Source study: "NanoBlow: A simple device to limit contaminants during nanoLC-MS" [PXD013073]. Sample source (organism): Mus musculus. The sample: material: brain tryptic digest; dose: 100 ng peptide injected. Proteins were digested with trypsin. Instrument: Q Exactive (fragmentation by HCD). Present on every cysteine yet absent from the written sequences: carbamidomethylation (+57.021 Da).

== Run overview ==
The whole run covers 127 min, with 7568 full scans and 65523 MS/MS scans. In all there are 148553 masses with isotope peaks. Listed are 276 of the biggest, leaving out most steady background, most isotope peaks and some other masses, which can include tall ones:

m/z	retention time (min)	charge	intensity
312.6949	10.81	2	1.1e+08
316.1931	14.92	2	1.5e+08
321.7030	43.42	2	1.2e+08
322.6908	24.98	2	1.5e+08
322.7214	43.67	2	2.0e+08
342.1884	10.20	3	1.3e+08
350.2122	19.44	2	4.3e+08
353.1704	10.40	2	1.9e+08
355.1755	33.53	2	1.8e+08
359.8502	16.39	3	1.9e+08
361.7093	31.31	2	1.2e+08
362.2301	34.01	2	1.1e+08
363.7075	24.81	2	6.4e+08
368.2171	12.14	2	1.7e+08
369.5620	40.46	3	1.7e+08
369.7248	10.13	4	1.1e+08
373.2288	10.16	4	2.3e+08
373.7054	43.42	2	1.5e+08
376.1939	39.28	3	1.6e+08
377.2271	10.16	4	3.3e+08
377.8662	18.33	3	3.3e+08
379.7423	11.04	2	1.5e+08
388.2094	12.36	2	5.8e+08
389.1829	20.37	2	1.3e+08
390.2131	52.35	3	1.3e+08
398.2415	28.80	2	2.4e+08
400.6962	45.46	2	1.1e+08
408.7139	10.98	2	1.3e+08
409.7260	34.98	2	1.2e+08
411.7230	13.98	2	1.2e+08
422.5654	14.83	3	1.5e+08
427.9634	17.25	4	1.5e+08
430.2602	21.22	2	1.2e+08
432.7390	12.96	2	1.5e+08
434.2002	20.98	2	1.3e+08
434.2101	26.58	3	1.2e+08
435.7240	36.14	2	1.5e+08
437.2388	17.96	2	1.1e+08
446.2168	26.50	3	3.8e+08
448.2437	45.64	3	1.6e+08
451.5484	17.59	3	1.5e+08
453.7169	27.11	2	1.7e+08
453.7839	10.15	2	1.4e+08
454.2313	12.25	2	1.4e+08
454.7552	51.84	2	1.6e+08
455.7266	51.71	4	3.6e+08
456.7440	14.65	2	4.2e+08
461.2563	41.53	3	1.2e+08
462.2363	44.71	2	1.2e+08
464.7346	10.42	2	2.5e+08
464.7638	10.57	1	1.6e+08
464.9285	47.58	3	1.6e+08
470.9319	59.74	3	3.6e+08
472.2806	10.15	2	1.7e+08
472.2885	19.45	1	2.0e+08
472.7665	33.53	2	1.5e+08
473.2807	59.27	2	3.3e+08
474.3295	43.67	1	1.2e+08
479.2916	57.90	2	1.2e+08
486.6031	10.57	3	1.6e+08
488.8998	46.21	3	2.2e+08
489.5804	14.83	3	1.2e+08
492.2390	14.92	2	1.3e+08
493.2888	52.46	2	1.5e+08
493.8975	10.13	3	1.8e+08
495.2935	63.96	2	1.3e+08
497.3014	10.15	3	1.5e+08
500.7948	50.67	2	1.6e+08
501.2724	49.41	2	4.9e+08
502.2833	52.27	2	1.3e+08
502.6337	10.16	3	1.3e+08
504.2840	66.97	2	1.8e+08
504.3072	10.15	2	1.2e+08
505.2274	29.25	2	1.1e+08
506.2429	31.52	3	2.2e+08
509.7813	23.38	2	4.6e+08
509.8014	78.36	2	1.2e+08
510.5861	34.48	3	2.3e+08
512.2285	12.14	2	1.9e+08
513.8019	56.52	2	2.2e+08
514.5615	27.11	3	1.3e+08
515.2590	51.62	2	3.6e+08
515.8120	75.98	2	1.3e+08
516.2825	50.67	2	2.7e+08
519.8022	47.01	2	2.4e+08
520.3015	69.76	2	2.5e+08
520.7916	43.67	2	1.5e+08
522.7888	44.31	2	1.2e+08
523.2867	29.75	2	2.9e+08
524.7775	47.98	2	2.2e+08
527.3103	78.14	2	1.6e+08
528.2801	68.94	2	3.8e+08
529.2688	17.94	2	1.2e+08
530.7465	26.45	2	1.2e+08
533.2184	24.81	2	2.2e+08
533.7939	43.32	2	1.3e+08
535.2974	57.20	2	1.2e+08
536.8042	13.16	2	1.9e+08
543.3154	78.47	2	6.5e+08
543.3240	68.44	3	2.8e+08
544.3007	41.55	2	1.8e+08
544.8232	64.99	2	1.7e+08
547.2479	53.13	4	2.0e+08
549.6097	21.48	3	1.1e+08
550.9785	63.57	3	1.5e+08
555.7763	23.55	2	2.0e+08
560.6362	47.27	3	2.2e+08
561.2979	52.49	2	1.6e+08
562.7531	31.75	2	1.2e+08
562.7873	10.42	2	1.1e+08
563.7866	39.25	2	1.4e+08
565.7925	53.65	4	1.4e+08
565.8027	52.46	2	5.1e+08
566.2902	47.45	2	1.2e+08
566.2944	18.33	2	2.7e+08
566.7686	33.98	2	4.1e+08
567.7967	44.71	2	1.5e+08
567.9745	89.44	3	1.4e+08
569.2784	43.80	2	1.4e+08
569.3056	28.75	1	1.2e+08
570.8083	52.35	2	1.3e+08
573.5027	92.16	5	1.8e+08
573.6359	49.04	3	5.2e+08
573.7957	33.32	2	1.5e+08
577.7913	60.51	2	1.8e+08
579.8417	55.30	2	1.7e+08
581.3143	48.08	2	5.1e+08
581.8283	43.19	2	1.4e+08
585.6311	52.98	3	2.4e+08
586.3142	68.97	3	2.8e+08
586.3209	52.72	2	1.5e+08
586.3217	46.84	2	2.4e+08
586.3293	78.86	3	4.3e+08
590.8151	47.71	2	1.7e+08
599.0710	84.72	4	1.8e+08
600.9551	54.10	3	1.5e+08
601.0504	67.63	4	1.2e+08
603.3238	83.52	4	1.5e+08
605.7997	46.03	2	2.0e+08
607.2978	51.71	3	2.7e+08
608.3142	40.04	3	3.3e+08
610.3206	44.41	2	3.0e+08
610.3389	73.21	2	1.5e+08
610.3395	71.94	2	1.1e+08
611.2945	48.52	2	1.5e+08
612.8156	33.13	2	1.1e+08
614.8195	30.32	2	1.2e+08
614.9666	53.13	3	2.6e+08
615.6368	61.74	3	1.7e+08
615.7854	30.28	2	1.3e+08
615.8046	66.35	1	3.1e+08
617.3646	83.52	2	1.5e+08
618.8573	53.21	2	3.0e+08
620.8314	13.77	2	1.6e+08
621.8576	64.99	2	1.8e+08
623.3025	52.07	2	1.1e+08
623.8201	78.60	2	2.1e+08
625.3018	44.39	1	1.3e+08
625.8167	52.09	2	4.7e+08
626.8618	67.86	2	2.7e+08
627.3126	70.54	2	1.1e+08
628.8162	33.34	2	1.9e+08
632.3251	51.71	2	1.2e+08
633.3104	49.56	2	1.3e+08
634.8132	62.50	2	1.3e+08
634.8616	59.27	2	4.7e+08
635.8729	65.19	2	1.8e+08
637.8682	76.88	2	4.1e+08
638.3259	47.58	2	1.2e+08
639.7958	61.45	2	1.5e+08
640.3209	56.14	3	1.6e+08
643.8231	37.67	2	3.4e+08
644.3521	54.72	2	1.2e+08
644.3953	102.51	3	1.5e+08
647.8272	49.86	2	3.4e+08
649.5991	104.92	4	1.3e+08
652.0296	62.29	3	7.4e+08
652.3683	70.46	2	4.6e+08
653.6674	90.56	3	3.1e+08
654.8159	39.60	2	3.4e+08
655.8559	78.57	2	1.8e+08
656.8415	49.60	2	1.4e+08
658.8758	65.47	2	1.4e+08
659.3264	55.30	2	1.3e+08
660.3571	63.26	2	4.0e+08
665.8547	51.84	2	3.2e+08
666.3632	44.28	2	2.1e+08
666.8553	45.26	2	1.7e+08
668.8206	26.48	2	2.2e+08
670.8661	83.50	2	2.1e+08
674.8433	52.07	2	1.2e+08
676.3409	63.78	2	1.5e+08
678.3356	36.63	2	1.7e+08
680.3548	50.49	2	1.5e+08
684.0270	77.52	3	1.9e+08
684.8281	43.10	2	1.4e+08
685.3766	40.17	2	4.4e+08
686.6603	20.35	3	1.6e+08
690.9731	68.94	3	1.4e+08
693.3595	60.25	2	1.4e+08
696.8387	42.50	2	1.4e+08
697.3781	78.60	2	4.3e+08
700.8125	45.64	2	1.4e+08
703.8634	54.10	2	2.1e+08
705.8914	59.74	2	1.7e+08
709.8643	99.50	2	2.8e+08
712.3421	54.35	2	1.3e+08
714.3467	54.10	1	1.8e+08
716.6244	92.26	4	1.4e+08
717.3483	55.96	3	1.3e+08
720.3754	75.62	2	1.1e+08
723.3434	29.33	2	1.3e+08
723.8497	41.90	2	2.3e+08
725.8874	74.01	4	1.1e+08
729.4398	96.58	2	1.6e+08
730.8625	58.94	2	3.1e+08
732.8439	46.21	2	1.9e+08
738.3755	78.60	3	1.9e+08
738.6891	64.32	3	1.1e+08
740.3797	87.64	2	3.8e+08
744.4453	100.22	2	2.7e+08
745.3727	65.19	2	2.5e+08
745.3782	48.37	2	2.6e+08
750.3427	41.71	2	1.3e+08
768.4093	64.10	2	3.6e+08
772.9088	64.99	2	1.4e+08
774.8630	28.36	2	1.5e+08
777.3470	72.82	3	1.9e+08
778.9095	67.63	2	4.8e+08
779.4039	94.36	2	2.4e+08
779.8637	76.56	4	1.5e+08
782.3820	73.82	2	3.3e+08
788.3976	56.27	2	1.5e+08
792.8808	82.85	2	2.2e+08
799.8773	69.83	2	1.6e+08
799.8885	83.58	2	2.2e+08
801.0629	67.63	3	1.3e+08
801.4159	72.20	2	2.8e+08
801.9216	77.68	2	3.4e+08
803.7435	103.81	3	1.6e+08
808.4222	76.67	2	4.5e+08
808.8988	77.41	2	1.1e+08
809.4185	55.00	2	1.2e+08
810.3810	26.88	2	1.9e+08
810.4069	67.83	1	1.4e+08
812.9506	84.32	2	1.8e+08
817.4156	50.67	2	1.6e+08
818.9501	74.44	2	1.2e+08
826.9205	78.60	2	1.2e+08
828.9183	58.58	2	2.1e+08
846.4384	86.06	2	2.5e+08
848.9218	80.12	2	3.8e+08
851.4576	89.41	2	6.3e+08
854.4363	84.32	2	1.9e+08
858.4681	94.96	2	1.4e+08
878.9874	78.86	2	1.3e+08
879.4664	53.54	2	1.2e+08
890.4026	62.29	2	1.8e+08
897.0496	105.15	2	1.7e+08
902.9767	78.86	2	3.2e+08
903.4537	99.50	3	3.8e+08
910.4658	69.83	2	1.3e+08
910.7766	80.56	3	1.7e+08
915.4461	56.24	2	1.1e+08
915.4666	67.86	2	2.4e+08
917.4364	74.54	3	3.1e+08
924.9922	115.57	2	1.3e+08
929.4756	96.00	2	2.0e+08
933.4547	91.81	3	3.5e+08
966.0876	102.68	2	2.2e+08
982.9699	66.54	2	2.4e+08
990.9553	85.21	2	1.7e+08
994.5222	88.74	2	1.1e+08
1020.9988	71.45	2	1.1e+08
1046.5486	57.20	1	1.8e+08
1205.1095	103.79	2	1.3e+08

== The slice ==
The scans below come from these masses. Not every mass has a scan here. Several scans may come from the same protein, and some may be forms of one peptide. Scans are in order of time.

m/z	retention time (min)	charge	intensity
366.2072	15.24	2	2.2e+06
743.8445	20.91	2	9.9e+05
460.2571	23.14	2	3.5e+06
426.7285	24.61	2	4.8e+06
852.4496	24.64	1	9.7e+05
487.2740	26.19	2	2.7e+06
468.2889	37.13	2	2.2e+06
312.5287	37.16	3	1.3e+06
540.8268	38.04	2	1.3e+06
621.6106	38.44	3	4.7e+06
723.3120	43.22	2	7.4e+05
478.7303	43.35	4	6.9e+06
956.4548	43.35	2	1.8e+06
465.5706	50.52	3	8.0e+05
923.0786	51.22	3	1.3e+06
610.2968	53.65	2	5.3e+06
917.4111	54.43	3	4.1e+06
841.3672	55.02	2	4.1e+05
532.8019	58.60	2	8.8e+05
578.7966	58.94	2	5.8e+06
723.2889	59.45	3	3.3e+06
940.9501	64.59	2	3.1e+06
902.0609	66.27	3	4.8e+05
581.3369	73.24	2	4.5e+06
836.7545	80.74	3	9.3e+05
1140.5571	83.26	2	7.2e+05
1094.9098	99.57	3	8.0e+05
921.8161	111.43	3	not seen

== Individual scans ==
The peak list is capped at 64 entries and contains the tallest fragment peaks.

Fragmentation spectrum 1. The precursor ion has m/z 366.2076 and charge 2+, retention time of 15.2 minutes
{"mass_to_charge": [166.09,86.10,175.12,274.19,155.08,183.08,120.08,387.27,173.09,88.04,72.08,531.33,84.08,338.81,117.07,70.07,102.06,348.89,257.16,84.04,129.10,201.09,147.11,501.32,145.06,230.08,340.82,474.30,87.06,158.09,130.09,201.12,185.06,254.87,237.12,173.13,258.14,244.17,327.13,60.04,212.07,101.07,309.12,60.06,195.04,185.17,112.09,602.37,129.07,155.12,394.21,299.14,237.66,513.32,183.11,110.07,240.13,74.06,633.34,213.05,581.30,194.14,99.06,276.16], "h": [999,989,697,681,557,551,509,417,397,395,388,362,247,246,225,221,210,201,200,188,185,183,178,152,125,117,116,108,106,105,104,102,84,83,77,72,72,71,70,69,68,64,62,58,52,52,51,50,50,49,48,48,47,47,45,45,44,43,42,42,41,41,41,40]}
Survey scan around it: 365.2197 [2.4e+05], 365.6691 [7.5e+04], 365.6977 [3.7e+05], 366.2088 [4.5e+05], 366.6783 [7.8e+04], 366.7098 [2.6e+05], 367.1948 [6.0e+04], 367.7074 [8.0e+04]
Candidates, best first: {"EAGSIVR": 0.99}
From: Disks large homolog 4 (Dlg4, Q62108) (or a close relative)
Fragment ions: 86.10 imm L/I | 175.12 y1 | 274.19 y2 | 183.08 b2-18 | 387.27 y3 | 173.09 a2 | 72.08 imm V | 531.33 y5 | 117.07 internal GS-28 | 102.06 a1 | 257.16 y2-17 | 84.04 imm E-18 | 201.09 b2 | 145.06 internal GS | 474.30 y4 | 158.09 y1-17 | 201.12 internal SI | 173.13 internal SI-28 | 258.14 internal GSI | 327.13 b4-18 | 60.04 imm S | 101.07 internal AG-28 | 112.09 imm R-17 | 602.37 y6 | 129.07 internal AG | 237.66 y4^2 | 513.32 y5-18 | 183.11 internal SI-18 | 240.13 internal GSI-18

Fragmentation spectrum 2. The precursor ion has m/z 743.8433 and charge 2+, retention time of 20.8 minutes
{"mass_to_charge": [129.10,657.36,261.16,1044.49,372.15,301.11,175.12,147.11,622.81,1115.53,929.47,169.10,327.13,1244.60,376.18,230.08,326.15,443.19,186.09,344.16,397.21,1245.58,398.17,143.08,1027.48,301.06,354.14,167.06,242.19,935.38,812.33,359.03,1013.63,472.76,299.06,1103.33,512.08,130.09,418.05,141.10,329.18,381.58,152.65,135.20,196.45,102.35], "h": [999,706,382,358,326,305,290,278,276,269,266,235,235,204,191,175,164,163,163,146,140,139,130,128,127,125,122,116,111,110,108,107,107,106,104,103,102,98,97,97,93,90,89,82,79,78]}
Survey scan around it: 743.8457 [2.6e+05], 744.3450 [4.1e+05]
Candidates, best first: {"AGGDAADGSQPALDNK": 0.99}
From: CLIP-associating protein 2 (Clasp2, Q8BRT1)
Fragment ions: 129.10 y1-18 | 657.36 y6 | 261.16 y2 | 1044.49 y10 | 372.15 b5 | 301.11 b4 | 147.11 y1 | 1115.53 y11 | 929.47 y9 | 169.10 internal PA | 376.18 y3 | 230.08 internal DN | 443.19 b6 | 186.09 b3 | 344.16 a5 | 397.21 internal PALD | 143.08 internal AA | 1027.48 y10-17 | 354.14 b5-18 | 812.33 b10-18 | 130.09 y1-17 | 141.10 internal PA-28

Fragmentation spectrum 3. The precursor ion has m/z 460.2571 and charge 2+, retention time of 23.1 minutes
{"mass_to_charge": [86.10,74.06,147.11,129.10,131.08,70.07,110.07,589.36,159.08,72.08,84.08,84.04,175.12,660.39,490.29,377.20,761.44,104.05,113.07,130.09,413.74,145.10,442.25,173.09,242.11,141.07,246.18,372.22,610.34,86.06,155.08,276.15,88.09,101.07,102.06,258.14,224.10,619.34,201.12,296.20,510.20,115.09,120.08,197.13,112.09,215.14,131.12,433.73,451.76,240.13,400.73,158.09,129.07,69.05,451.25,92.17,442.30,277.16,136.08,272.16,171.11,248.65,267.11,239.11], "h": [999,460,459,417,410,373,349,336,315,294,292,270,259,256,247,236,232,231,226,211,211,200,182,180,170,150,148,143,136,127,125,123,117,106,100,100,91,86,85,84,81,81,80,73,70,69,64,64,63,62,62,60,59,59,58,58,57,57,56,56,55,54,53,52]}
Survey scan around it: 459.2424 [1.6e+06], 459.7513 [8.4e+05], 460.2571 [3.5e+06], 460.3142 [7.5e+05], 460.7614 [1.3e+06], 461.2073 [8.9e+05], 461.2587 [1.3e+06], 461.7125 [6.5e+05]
Candidates, best first: {"GTTAVLTEK": 0.99}
From: Proteasome subunit beta type-7 (Psmb7, P70195)
Fragment ions: 86.10 imm L/I | 74.06 imm T | 147.11 y1 | 129.10 y1-18 | 131.08 a2 | 589.36 y5 | 159.08 b2 | 72.08 imm V | 84.08 imm K-17 | 84.04 imm E-18 | 660.39 y6 | 490.29 y4 | 377.20 y3 | 761.44 y7 | 130.09 y1-17 | 145.10 internal TA-28 | 173.09 internal TA | 242.11 b3-18 | 141.07 b2-18 | 372.22 y7-18^2 | 155.08 internal TA-18 | 276.15 y2 | 102.06 imm E | 258.14 y2-18 | 197.13 internal LT-18 | 215.14 internal LT | 451.76 precursor-18^2 iso1 | 451.25 precursor-18^2 | 272.16 internal TAV | 171.11 internal AV

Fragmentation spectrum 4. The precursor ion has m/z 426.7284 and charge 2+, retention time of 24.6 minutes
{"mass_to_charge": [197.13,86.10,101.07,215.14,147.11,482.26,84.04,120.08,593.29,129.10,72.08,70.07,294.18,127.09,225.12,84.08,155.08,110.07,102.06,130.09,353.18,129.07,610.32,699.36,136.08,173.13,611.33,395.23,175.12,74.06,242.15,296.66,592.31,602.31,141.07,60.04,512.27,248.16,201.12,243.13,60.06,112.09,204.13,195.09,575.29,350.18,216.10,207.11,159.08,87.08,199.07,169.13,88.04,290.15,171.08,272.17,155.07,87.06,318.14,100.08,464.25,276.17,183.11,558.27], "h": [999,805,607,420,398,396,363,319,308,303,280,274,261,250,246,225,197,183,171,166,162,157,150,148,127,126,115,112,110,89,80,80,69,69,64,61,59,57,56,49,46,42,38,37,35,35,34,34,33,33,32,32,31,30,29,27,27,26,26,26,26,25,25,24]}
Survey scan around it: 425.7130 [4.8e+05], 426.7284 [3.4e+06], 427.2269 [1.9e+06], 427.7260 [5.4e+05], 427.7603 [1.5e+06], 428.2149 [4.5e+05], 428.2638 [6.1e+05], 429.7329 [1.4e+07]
Candidates, best first: {"ELQSTFK": 0.99}
From: EF-hand domain-containing protein D2 (Efhd2, Q9D8Y0)
Fragment ions: 86.10 imm L/I | 101.07 imm Q | 215.14 a2 | 147.11 y1 | 482.26 y4 | 84.04 imm E-18 | 120.08 imm F | 593.29 y5-17 | 129.10 y1-18 | 294.18 y2 | 225.12 b2-18 | 84.08 imm K-17 | 102.06 a1 | 130.09 y1-17 | 353.18 b3-18 | 610.32 y5 | 395.23 y3 | 74.06 imm T | 242.15 internal LQ | 296.66 y5-18^2 | 592.31 y5-18 | 60.04 imm S | 243.13 b2 | 216.10 internal QS | 464.25 y4-18 | 276.17 y2-18

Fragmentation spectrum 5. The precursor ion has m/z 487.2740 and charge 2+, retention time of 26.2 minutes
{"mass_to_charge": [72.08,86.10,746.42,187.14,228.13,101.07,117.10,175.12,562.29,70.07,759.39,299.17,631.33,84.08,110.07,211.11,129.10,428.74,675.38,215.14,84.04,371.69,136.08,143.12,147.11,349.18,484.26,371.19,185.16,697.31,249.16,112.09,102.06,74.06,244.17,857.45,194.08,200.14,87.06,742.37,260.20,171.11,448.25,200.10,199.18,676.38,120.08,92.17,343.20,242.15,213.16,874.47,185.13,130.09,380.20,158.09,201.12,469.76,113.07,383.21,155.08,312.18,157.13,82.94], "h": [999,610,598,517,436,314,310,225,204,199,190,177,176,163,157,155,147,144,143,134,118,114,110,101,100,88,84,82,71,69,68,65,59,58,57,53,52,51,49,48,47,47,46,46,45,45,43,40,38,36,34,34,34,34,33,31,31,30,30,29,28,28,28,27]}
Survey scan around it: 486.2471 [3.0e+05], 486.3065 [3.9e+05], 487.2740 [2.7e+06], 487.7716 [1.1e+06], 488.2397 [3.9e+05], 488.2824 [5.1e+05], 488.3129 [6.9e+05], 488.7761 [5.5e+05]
Candidates, best first: {"VQAINVSSR": 0.99}
From: EF-hand domain-containing protein D2 (Efhd2, Q9D8Y0)
Fragment ions: 72.08 imm V | 86.10 imm L/I | 746.42 y7 | 228.13 b2 | 101.07 imm Q | 175.12 y1 | 562.29 y5 | 299.17 b3 | 211.11 b2-17 | 428.74 y8-18^2 | 675.38 y6 | 84.04 imm Q-17 | 349.18 y3 | 112.09 imm R-17 | 857.45 y8-17 | 200.14 a2 | 87.06 imm N | 448.25 y4 | 200.10 internal QA | 874.47 y8 | 185.13 internal AI | 158.09 y1-17 | 157.13 internal AI-28

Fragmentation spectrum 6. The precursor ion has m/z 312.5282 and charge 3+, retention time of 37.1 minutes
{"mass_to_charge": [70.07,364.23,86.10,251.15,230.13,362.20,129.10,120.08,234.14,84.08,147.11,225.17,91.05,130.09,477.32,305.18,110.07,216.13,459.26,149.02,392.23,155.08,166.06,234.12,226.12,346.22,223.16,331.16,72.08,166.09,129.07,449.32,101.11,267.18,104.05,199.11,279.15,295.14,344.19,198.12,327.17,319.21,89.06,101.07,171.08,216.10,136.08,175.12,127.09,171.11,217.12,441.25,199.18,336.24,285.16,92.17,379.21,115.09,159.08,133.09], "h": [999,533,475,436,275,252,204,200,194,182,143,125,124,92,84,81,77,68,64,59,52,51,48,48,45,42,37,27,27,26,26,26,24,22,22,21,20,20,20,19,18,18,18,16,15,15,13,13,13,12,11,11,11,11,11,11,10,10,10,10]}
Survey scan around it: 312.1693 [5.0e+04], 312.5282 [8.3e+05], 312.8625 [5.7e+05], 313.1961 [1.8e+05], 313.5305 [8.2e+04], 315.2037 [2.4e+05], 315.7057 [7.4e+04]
Candidates, best first: {"LHLLPGASK": 0.99}
From: Rabphilin-3A (Rph3a, P47708) (or a close relative)
Fragment ions: 70.07 imm P | 364.23 b3 | 86.10 imm L/I | 251.15 b2 | 230.13 y5^2 | 362.20 y4 | 129.10 y1-18 | 234.14 y2 | 84.08 imm K-17 | 147.11 y1 | 130.09 y1-17 | 477.32 b4 | 305.18 y3 | 110.07 imm H | 216.13 y2-18 | 459.26 y5 | 155.08 internal PG | 226.12 internal PGA | 346.22 b3-18 | 223.16 a2 | 129.07 internal GA | 449.32 a4 | 101.11 imm K | 344.19 y4-18 | 101.07 internal GA-28 | 216.10 internal GAS | 127.09 internal PG-28 | 217.12 y2-17 | 441.25 y5-18 | 336.24 a3 | 159.08 internal AS

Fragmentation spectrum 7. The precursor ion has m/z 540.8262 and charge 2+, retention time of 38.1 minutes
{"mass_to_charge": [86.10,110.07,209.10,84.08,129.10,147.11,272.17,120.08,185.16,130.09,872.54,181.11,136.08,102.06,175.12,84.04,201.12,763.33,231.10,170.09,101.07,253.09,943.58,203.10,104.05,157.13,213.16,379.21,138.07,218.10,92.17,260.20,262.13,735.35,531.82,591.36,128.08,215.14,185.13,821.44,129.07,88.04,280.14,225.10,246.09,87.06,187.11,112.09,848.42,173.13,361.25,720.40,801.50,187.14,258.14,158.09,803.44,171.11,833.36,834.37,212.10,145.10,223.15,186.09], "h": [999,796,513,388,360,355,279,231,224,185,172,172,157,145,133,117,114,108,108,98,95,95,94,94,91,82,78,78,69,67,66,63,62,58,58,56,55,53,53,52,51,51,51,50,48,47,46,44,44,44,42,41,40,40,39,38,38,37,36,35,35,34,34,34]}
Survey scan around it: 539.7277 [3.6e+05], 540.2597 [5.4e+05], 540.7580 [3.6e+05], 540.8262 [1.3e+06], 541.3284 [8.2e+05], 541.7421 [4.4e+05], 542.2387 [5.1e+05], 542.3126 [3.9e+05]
Candidates, best first: {"HAAVLVETIK": 0.99}
From: CLIP-associating protein 2 (Clasp2, Q8BRT1)
Fragment ions: 86.10 imm L/I | 110.07 imm H | 209.10 b2 | 84.08 imm K-17 | 129.10 y1-18 | 147.11 y1 | 185.16 internal VL-28 | 130.09 y1-17 | 872.54 y8 | 181.11 a2 | 102.06 imm E | 84.04 imm E-18 | 231.10 internal ET | 943.58 y9 | 203.10 internal ET-28 | 213.16 internal VL | 379.21 b4 | 260.20 y2 | 262.13 b3-18 | 531.82 precursor-18^2 | 591.36 b6 | 215.14 internal TI | 821.44 b8 | 280.14 b3 | 361.25 y3 | 720.40 b7 | 801.50 y7 | 187.14 internal TI-28 | 803.44 b8-18 | 171.11 internal AV

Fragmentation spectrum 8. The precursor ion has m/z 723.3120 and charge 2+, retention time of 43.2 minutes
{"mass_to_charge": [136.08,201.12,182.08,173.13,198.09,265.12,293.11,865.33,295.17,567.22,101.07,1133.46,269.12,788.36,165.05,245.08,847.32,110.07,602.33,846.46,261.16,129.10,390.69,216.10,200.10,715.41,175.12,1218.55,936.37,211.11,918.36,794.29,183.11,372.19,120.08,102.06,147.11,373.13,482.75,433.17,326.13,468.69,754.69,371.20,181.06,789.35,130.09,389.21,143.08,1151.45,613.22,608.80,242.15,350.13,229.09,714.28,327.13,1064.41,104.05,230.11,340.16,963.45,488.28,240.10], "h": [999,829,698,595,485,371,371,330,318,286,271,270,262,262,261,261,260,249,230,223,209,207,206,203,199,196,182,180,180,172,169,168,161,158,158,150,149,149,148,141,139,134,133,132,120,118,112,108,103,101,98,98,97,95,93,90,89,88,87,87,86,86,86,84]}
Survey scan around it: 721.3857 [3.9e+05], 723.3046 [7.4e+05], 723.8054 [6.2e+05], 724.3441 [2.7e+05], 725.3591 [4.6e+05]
Candidates, best first: {"YEGSGDGGAAAQSLY": 0.99}
From: Fructose-bisphosphate aldolase C (Aldoc, P05063)
Fragment ions: 136.08 imm Y | 182.08 y1 | 265.12 a2 | 293.11 b2 | 865.33 b10 | 295.17 y2 | 101.07 imm Q | 1133.46 b13-18 | 847.32 b10-18 | 200.10 internal GAA | 936.37 b11 | 918.36 b11-18 | 794.29 b9 | 102.06 imm E | 1151.45 b13 | 350.13 b3 | 1064.41 b12

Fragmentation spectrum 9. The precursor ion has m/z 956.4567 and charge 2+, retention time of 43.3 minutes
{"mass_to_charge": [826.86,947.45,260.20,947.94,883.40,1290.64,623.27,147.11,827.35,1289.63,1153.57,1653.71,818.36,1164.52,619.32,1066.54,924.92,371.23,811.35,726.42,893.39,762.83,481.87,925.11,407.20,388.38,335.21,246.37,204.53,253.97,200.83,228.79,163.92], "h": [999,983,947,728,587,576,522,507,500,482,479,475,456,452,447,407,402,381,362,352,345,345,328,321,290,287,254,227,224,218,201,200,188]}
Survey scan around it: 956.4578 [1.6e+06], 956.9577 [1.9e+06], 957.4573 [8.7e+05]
Candidates, best first: {"KYDTDHSGFIETEELK": 0.90}
From: Calbindin (Calb1, P12658)
Fragment ions: 826.86 b14^2 | 947.45 precursor-18^2 | 260.20 y2 | 947.94 precursor-17^2 | 883.40 b15^2 | 1290.64 y11 iso1 | 623.27 b5 | 147.11 y1 | 1289.63 y11 | 818.36 b14-17^2 | 1164.52 b10 | 619.32 y5 | 371.23 y3-18 | 407.20 b3

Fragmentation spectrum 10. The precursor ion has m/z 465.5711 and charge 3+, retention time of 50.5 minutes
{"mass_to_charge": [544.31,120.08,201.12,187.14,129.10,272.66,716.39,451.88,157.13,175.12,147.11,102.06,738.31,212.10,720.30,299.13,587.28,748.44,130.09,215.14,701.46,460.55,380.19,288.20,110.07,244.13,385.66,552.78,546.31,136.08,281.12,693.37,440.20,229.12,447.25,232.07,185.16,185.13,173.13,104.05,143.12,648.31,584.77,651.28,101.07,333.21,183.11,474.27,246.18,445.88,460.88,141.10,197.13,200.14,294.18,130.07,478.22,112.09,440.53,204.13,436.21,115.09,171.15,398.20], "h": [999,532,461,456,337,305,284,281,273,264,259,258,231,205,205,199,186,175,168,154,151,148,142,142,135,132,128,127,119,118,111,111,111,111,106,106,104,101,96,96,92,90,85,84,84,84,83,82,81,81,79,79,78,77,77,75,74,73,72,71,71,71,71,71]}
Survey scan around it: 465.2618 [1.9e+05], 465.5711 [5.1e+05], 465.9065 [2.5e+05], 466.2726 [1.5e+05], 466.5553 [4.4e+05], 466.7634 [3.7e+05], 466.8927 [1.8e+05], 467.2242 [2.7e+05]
Candidates, best first: {"KDFMESLPNSVK": 0.99}
From: Nucleosome assembly protein 1-like 5 (Nap1l5, Q9JJF0)
Fragment ions: 544.31 y5 | 120.08 imm F | 129.10 y1-18 | 272.66 y5^2 | 147.11 y1 | 102.06 imm E | 738.31 b6 | 720.30 b6-18 | 299.13 internal PNS | 130.09 y1-17 | 244.13 b2 | 281.12 internal PNS-18 | 447.25 y4 | 104.05 imm M | 651.28 b5 | 333.21 y3 | 246.18 y2 | 398.20 internal PNSV

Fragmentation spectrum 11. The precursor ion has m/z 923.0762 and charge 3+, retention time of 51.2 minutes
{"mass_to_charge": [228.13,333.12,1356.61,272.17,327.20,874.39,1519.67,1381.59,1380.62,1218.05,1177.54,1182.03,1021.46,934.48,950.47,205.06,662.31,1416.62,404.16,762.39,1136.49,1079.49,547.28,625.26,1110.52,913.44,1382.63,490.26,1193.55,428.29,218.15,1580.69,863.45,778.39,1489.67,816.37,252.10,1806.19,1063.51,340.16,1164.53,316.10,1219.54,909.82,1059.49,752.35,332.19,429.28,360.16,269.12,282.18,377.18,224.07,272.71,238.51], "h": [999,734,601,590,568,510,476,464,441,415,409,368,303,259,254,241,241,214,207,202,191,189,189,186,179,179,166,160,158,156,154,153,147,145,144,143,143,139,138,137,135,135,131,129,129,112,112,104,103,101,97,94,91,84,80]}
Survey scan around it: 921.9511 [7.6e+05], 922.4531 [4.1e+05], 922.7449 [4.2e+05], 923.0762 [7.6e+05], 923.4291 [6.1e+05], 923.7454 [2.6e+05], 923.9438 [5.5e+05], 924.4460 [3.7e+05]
Candidates, best first: {"M[Oxidation]GQAGSTISNSHAQPFDFPDDSQNAK via the M+1 peak": 0.80, "M[Oxidation]GQAGSTISNSHAQ[Deamidated]PFDFPDDSQNAK": 0.05}
A deamidated peptide is hard to tell from a heavier isotope of the unmodified one.
From: Gap junction alpha-1 protein (Gja1, P23242)
Fragment ions, taking the likeliest candidate: 333.12 b3 | 874.39 y8 | 1182.03 y22^2 | 1021.46 y9 | 205.06 b2 | 662.31 y6 | 404.16 b4 | 1136.49 y10 | 547.28 y5 | 218.15 y2 | 340.16 b4-64 | 316.10 b3-17 | 1059.49 y19^2 | 332.19 y3 | 360.16 internal PFD | 269.12 b3-64

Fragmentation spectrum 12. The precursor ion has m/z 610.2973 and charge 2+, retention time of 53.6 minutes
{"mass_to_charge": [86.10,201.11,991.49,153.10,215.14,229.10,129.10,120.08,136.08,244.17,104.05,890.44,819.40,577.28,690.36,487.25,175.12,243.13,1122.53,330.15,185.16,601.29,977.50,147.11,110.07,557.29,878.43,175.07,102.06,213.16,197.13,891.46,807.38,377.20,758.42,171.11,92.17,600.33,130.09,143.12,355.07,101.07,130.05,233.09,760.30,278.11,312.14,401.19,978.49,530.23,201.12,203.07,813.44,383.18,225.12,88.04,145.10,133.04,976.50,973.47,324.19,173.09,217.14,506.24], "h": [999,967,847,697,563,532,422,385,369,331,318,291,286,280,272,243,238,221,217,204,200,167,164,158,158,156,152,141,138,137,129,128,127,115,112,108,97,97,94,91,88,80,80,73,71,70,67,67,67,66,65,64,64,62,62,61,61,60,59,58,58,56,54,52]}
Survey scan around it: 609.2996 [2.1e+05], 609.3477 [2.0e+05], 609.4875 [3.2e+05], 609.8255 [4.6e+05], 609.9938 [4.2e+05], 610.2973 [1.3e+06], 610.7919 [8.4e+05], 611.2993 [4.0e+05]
Candidates, best first: {"PMTAELAEAMR": 0.99}
From: Contactin-associated protein 1 (Cntnap1, O54991)
Fragment ions: 86.10 imm L/I | 201.11 a2 | 991.49 y9 | 215.14 internal EL-28 | 229.10 b2 | 104.05 imm M | 890.44 y8 | 819.40 y7 | 577.28 y5 | 690.36 y6 | 175.12 y1 | 243.13 internal EL | 1122.53 y10 | 330.15 b3 | 601.29 precursor-18^2 | 102.06 imm E | 377.20 y3 | 233.09 internal MT | 312.14 b3-18 | 401.19 b4 | 530.23 b5 | 383.18 b4-18 | 225.12 internal EL-18 | 145.10 internal TA-28 | 973.47 y9-18 | 173.09 internal TA | 506.24 y4

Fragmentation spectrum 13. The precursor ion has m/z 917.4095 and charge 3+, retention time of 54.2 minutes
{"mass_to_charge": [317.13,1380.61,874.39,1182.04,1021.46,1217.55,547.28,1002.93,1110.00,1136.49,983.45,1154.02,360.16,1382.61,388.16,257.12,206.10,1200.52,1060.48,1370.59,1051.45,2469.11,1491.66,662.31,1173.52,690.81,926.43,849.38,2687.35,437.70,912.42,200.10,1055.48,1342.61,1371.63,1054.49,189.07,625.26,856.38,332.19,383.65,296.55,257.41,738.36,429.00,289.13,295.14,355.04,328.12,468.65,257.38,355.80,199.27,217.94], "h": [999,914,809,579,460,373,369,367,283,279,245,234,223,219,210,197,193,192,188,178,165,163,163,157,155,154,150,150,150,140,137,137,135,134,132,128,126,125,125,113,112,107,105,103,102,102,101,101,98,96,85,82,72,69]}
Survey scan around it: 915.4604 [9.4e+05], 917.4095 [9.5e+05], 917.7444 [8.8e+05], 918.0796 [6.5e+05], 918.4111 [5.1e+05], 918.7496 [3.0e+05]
Candidates, best first: {"MGQAGSTISNSHAQPFDFPDDSQNAK": 0.90}
From: Gap junction alpha-1 protein (Gja1, P23242)
Fragment ions: 317.13 b3 | 1380.61 y12 | 874.39 y8 | 1182.04 y22^2 | 1021.46 y9 | 1217.55 y23^2 | 547.28 y5 | 1002.93 y18^2 | 1110.00 y20^2 | 1136.49 y10 | 388.16 b4 | 257.12 internal GQA | 1491.66 y13-17 | 662.31 y6 | 1173.52 y22-17^2 | 690.81 y12^2 | 437.70 y8^2 | 200.10 internal QA | 189.07 b2 | 856.38 y8-18 | 332.19 y3 | 289.13 a3 | 328.12 internal PDD

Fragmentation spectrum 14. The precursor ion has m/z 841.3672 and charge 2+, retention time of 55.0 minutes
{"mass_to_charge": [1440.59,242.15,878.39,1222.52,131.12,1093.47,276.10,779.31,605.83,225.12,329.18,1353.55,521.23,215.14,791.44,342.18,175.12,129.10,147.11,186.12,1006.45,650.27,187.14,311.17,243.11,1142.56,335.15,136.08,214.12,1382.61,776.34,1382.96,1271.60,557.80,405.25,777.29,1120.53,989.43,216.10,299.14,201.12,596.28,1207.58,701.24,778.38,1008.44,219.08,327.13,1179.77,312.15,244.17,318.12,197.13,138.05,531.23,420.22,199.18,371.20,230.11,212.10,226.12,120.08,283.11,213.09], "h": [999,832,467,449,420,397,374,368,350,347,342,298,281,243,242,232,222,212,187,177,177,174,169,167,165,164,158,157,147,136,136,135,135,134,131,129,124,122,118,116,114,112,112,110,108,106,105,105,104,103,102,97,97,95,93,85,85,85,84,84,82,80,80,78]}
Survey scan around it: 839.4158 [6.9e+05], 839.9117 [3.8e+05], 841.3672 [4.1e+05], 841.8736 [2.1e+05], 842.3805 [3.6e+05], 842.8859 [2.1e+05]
Candidates, best first: {"LQSMESQVEEWCR": 0.99}
From: Spectrin beta chain (Sptbn4, E9PX29)
Fragment ions: 1440.59 y11 | 242.15 b2 | 878.39 y6 | 1222.52 y9 | 1093.47 y8 | 779.31 y5 | 225.12 b2-17 | 329.18 b3 | 1353.55 y10 | 521.23 y3 | 175.12 y1 | 1006.45 y7 | 650.27 y4 | 311.17 b3-18 | 335.15 y2 | 989.43 y7-17 | 216.10 internal QS | 219.08 internal SM | 312.15 b3-17 | 318.12 y2-17

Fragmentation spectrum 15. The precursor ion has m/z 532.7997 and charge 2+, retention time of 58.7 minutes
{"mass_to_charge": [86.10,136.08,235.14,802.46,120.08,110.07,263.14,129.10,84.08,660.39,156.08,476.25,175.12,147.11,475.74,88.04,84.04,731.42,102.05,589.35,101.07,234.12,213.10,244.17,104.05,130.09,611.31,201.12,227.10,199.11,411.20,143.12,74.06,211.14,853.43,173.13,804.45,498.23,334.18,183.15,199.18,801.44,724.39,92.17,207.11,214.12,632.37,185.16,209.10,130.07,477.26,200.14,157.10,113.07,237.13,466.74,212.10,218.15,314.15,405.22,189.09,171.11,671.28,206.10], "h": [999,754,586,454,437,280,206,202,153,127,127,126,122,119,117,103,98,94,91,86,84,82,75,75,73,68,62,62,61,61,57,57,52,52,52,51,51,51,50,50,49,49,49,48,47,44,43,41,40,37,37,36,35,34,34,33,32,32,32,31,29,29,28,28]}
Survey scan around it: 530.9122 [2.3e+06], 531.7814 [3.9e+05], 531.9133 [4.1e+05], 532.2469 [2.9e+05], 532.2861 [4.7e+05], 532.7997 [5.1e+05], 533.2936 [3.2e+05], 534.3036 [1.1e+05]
Candidates, best first: {"YVAAALAVMR": 0.99}
From: Rho guanine nucleotide exchange factor 9 (Arhgef9, Q3UTH8)
Fragment ions: 86.10 imm L/I | 136.08 imm Y | 235.14 a2 | 802.46 y8 | 263.14 b2 | 660.39 y6 | 476.25 b5 | 175.12 y1 | 731.42 y7 | 589.35 y5 | 104.05 imm M | 143.12 internal VA-28 | 334.18 b3 | 214.12 internal AAA | 405.22 y3 | 171.11 internal VA

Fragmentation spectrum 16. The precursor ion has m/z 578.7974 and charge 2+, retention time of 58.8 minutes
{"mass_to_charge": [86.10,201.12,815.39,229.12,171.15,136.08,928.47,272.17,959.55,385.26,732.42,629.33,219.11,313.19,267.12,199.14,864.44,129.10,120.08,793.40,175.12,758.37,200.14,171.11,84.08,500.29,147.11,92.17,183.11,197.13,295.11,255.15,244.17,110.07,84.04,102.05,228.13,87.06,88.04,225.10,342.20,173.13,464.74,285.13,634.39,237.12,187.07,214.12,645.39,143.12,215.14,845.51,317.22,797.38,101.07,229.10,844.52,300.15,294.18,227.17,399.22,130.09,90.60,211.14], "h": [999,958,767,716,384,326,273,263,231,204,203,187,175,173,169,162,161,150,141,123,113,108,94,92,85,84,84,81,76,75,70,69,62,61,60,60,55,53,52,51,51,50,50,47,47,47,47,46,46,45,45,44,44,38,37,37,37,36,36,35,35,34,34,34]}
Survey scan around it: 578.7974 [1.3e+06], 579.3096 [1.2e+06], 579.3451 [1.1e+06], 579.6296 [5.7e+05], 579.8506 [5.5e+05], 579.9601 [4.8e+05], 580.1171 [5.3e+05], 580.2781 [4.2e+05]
Candidates, best first: {"DLLGEEDIPR": 0.99}
From: Disks large homolog 4 (Dlg4, Q62108)
Fragment ions: 86.10 imm L/I | 201.12 a2 | 815.39 y7 | 229.12 b2 | 928.47 y8 | 272.17 y2 | 385.26 y3 | 629.33 y5 | 175.12 y1 | 758.37 y6 | 171.11 internal LG | 500.29 y4 | 255.15 y2-17 | 84.04 imm E-18 | 102.05 imm E | 88.04 a1 | 342.20 b3 | 464.74 y8^2 | 187.07 internal GE | 143.12 internal LG-28 | 797.38 y7-18 | 300.15 internal LGE | 227.17 internal LL | 399.22 b4 | 211.14 internal IP

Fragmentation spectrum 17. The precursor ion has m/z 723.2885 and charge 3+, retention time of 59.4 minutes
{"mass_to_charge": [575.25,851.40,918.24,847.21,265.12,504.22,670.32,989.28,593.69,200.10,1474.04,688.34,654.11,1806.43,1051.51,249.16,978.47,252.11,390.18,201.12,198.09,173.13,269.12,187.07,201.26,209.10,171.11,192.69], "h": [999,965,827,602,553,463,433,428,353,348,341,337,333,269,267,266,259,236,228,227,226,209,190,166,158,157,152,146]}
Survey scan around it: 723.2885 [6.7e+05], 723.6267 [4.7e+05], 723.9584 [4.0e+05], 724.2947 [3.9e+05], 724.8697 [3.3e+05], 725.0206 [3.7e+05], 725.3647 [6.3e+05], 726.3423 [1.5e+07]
Candidates, best first: {"YEGSGDGGAAAQSLYIANHAY and an iron(III) ion in place of three protons (+52.911 Da), position not fixed by the fragments": 0.40}
From: Fructose-bisphosphate aldolase C (Aldoc, P05063), if the peptide is right
Fragment ions: 575.25 y5 | 851.40 y7 | 918.24 b10 | 847.21 b9 | 504.22 y4 | 989.28 b11 | 200.10 internal AQ | 688.34 y6 | 1051.51 y9 | 252.11 internal NH | 390.18 y3 | 201.12 internal SL | 173.13 internal SL-28 | 209.10 internal HA

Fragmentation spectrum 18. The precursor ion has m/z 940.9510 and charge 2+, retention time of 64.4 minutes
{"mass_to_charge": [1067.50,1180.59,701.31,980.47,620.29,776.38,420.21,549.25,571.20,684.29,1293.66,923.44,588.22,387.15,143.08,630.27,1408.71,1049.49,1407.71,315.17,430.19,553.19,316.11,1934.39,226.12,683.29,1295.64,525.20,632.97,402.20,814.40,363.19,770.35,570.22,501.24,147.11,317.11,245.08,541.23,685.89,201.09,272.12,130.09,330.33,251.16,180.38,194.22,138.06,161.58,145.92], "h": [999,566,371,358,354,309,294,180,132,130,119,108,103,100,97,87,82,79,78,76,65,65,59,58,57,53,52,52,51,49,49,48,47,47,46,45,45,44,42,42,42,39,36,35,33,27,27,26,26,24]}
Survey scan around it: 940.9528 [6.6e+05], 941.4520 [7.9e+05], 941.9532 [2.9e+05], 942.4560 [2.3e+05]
Candidates, best first: {"AAEDSNLISGFGVAEGSEK": 0.99}
From: AP2-associated protein kinase 1 (Aak1, Q3UHJ0)
Fragment ions: 1067.50 y11 | 1180.59 y12 | 701.31 b7 | 980.47 y10 | 620.29 y6 | 776.38 y8 | 420.21 y4 | 549.25 y5 | 571.20 b6-17 | 684.29 b7-17 | 1293.66 y13 | 923.44 y9 | 588.22 b6 | 387.15 b4 | 143.08 b2 | 1408.71 y14 iso1 | 1049.49 y11-18 | 1407.71 y14 | 315.17 internal SNL | 430.19 internal DSNL | 316.11 internal AED | 402.20 y4-18 | 814.40 b8 | 363.19 y3 | 570.22 b6-18 | 147.11 y1 | 317.11 internal DSN | 245.08 internal ED | 201.09 internal AE | 272.12 b3 | 130.09 y1-17

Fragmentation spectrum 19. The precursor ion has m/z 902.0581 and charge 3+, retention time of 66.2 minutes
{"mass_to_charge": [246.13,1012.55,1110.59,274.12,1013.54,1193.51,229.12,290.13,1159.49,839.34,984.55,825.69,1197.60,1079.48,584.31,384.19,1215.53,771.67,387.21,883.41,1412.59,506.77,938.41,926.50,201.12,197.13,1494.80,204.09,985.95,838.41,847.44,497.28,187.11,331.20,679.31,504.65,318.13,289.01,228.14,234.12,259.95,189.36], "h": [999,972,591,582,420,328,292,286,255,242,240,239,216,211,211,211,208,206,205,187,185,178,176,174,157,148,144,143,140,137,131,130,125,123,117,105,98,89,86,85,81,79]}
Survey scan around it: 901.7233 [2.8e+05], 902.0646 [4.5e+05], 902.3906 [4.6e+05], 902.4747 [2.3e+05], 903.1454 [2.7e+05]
Candidates, best first: {"CILCGEQLGM[Oxidation]LGSACVVCEDCKK via the M+1 peak": 0.70, "CILCGEQ[Deamidated]LGM[Oxidation]LGSACVVCEDCKK": 0.20}
A deamidated peptide is hard to tell from a heavier isotope of the unmodified one.
From: Rabphilin-3A (Rph3a, P47708)
Fragment ions, taking the likeliest candidate: 246.13 a2 | 274.12 b2 | 839.34 y6 | 1215.53 y21^2 | 387.21 b3 | 1412.59 y12 | 938.41 y7 | 985.95 y17^2 | 679.31 y5

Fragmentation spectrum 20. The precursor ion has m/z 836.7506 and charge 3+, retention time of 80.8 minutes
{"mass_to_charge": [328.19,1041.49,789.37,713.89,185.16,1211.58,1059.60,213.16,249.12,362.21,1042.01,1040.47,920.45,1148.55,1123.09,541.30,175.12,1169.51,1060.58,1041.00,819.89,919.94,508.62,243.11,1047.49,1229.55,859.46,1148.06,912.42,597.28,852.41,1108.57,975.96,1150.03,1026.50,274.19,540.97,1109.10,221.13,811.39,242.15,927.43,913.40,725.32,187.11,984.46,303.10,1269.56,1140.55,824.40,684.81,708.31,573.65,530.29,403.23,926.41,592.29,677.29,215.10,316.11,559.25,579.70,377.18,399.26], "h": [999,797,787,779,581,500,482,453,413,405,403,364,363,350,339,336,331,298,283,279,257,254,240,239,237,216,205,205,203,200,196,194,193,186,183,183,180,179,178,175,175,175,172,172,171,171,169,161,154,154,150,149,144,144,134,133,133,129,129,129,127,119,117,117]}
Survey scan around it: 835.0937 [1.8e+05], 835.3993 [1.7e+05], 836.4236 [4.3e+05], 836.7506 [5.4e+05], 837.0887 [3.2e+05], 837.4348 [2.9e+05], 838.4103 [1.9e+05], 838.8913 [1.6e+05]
Candidates, best first: {"VLDVNQ[Deamidated]TVQELVEGGHPSSDEVR": 0.55, "VLDVNQTVQELVEGGHPSSDEVR via the M+1 peak": 0.25, "VLDVN[Deamidated]QTVQELVEGGHPSSDEVR": 0.10}
From: Spectrin beta chain (Sptbn4, E9PX29)
Fragment ions, taking the likeliest candidate: 328.19 b3 | 1041.49 y19^2 | 789.37 y7 | 185.16 a2 | 213.16 b2 | 1040.47 y10 | 920.45 y17^2 iso1 | 1148.55 y21^2 | 541.30 b5 | 175.12 y1 | 1169.51 y11 | 819.89 y15^2 | 919.94 y17^2 | 975.96 y18-17^2 | 274.19 y2 | 984.46 y18^2 | 403.23 y3 | 926.41 y8

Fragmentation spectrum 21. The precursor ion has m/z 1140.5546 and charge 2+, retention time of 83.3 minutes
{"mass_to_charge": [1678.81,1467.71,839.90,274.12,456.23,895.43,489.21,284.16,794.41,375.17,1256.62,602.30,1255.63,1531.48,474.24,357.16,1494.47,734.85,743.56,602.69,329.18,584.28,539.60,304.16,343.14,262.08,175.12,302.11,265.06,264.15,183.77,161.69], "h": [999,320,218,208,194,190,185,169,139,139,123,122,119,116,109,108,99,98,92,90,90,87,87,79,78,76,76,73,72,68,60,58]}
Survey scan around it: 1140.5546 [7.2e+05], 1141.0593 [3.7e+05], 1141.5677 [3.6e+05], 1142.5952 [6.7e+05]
Candidates, best first: {"ICTVQPNPDYGGAITFLEER": 0.90}
From: N-acyl-aliphatic-L-amino acid amidohydrolase (Acy1, A0A0R4J050)
Fragment ions: 1678.81 y15 | 1467.71 y13 | 839.90 y15^2 | 274.12 b2 | 456.23 b4-18 | 895.43 y16-17^2 | 489.21 internal CTVQ | 794.41 y6 | 375.17 b3 | 602.30 b5 | 1255.63 y11 | 474.24 b4 | 357.16 b3-18 | 329.18 internal TVQ | 584.28 b5-18 | 304.16 y2 | 262.08 internal CT | 175.12 y1

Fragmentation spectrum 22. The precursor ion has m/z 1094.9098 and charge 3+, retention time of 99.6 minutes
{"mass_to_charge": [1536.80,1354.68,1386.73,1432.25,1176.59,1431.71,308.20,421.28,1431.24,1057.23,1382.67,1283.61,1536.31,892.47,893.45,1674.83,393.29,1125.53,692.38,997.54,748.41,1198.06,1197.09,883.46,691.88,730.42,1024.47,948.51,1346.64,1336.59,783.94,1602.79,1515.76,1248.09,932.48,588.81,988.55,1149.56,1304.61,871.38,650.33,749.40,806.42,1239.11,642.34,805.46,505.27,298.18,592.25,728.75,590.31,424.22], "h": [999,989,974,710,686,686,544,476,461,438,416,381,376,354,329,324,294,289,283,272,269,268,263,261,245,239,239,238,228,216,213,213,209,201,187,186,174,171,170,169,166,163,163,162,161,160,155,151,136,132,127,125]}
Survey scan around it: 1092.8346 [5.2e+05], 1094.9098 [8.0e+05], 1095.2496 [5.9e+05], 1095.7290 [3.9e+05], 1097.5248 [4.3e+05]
Candidates, best first: {"LPPLPSLTSQPHQVLASEPIPFSDLQQVSR via the M+1 peak": 0.85}
From: Ragulator complex protein LAMTOR1 (Lamtor1, Q9CQ22)
Fragment ions: 1536.80 y28^2 iso1 | 1386.73 y12 | 1176.59 y10 | 308.20 b3 | 421.28 b4 | 1431.24 y26^2 | 1536.31 y28^2 | 393.29 a4 | 748.41 b14^2 | 730.42 y6 | 948.51 b18^2 | 1602.79 y14 | 1515.76 y13 | 932.48 y8 | 588.81 y10^2 | 988.55 b19-17^2 | 749.40 y13-18^2 | 298.18 internal LPS

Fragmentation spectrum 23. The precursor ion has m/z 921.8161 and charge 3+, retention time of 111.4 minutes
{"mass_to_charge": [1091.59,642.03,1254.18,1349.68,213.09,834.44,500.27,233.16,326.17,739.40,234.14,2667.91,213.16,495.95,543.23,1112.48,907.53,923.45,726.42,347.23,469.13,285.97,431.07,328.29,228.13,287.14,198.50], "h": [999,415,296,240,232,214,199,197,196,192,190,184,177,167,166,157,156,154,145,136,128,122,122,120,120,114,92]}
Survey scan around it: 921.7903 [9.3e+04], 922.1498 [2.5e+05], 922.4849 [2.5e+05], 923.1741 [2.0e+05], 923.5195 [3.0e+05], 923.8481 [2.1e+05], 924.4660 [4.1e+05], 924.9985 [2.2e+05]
Candidates, best first: {"LVSEAIAAGIFNDLGSGSNIDLCVISK": 0.60}
From: Proteasome subunit beta type-7 (Psmb7, P70195), if the peptide is right
Fragment ions: 1349.68 y13 | 834.44 y7 | 500.27 b5 | 234.14 y2 | 213.16 b2 | 907.53 b10-18 | 347.23 y3

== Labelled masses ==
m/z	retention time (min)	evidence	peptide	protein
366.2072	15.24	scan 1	EAGSIVR	Dlg4 (or a close relative)
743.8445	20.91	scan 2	AGGDAADGSQPALDNK	Clasp2
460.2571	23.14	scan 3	GTTAVLTEK	Psmb7
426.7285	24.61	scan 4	ELQSTFK	Efhd2
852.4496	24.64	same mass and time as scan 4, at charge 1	ELQSTFK	Efhd2
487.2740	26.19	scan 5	VQAINVSSR	Efhd2
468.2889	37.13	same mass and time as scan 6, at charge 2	LHLLPGASK	Rph3a (or a close relative)
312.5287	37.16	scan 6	LHLLPGASK	Rph3a (or a close relative)
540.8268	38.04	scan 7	HAAVLVETIK	Clasp2
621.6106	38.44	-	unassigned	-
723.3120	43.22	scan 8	YEGSGDGGAAAQSLY	Aldoc
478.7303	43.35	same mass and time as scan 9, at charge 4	KYDTDHSGFIETEELK	Calb1
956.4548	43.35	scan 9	KYDTDHSGFIETEELK	Calb1
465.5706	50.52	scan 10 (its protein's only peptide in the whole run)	KDFMESLPNSVK	Nap1l5 (rests on one peptide)
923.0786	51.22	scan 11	M[Oxidation]GQAGSTISNSHAQPFDFPDDSQNAK via the M+1 peak (uncertain)	Gja1
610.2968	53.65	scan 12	PMTAELAEAMR	Cntnap1
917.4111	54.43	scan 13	MGQAGSTISNSHAQPFDFPDDSQNAK	Gja1
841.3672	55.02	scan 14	LQSMESQVEEWCR	Sptbn4
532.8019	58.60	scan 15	YVAAALAVMR	Arhgef9
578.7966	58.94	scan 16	DLLGEEDIPR	Dlg4
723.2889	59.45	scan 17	YEGSGDGGAAAQSLYIANHAY plus an iron(III) ion in place of three protons (+52.911 Da), site not determined (only a guess)	Aldoc, if the peptide is right
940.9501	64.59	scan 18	AAEDSNLISGFGVAEGSEK	Aak1
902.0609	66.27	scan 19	CILCGEQLGM[Oxidation]LGSACVVCEDCKK via the M+1 peak (uncertain)	Rph3a
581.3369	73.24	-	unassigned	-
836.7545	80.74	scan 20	VLDVNQ[Deamidated]TVQELVEGGHPSSDEVR (modification uncertain)	Sptbn4
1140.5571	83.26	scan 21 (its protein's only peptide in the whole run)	ICTVQPNPDYGGAITFLEER	Acy1 (rests on one peptide)
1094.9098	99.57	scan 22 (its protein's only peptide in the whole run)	LPPLPSLTSQPHQVLASEPIPFSDLQQVSR via the M+1 peak	Lamtor1 (rests on one peptide)
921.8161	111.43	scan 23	LVSEAIAAGIFNDLGSGSNIDLCVISK (uncertain)	Psmb7, if the peptide is right

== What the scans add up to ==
- Scans 1 and 16: 2 peptides of Disks large homolog 4 (Dlg4, Q62108). These scans cover residues 139-145 and 300-309 of its 724 residues. 1 of the peptides could also come from a close relative.
- Scans 2 and 7: 2 peptides of CLIP-associating protein 2 (Clasp2, Q8BRT1). These scans cover residues 257-266 and 978-993 of its 1286 residues.
- Scans 4 and 5: 2 peptides of EF-hand domain-containing protein D2 (Efhd2, Q9D8Y0). These scans cover residues 198-206 and 234-240 of its 240 residues.
- Scans 6 and 19: 2 peptides of Rabphilin-3A (Rph3a, P47708). These scans cover residues 94-116 and 421-429 of its 681 residues. 1 of the peptides could also come from a close relative.
- Scans 14 and 20: 2 peptides of Spectrin beta chain (Sptbn4, E9PX29). These scans cover residues 933-955 and 1448-1460 of its 2561 residues.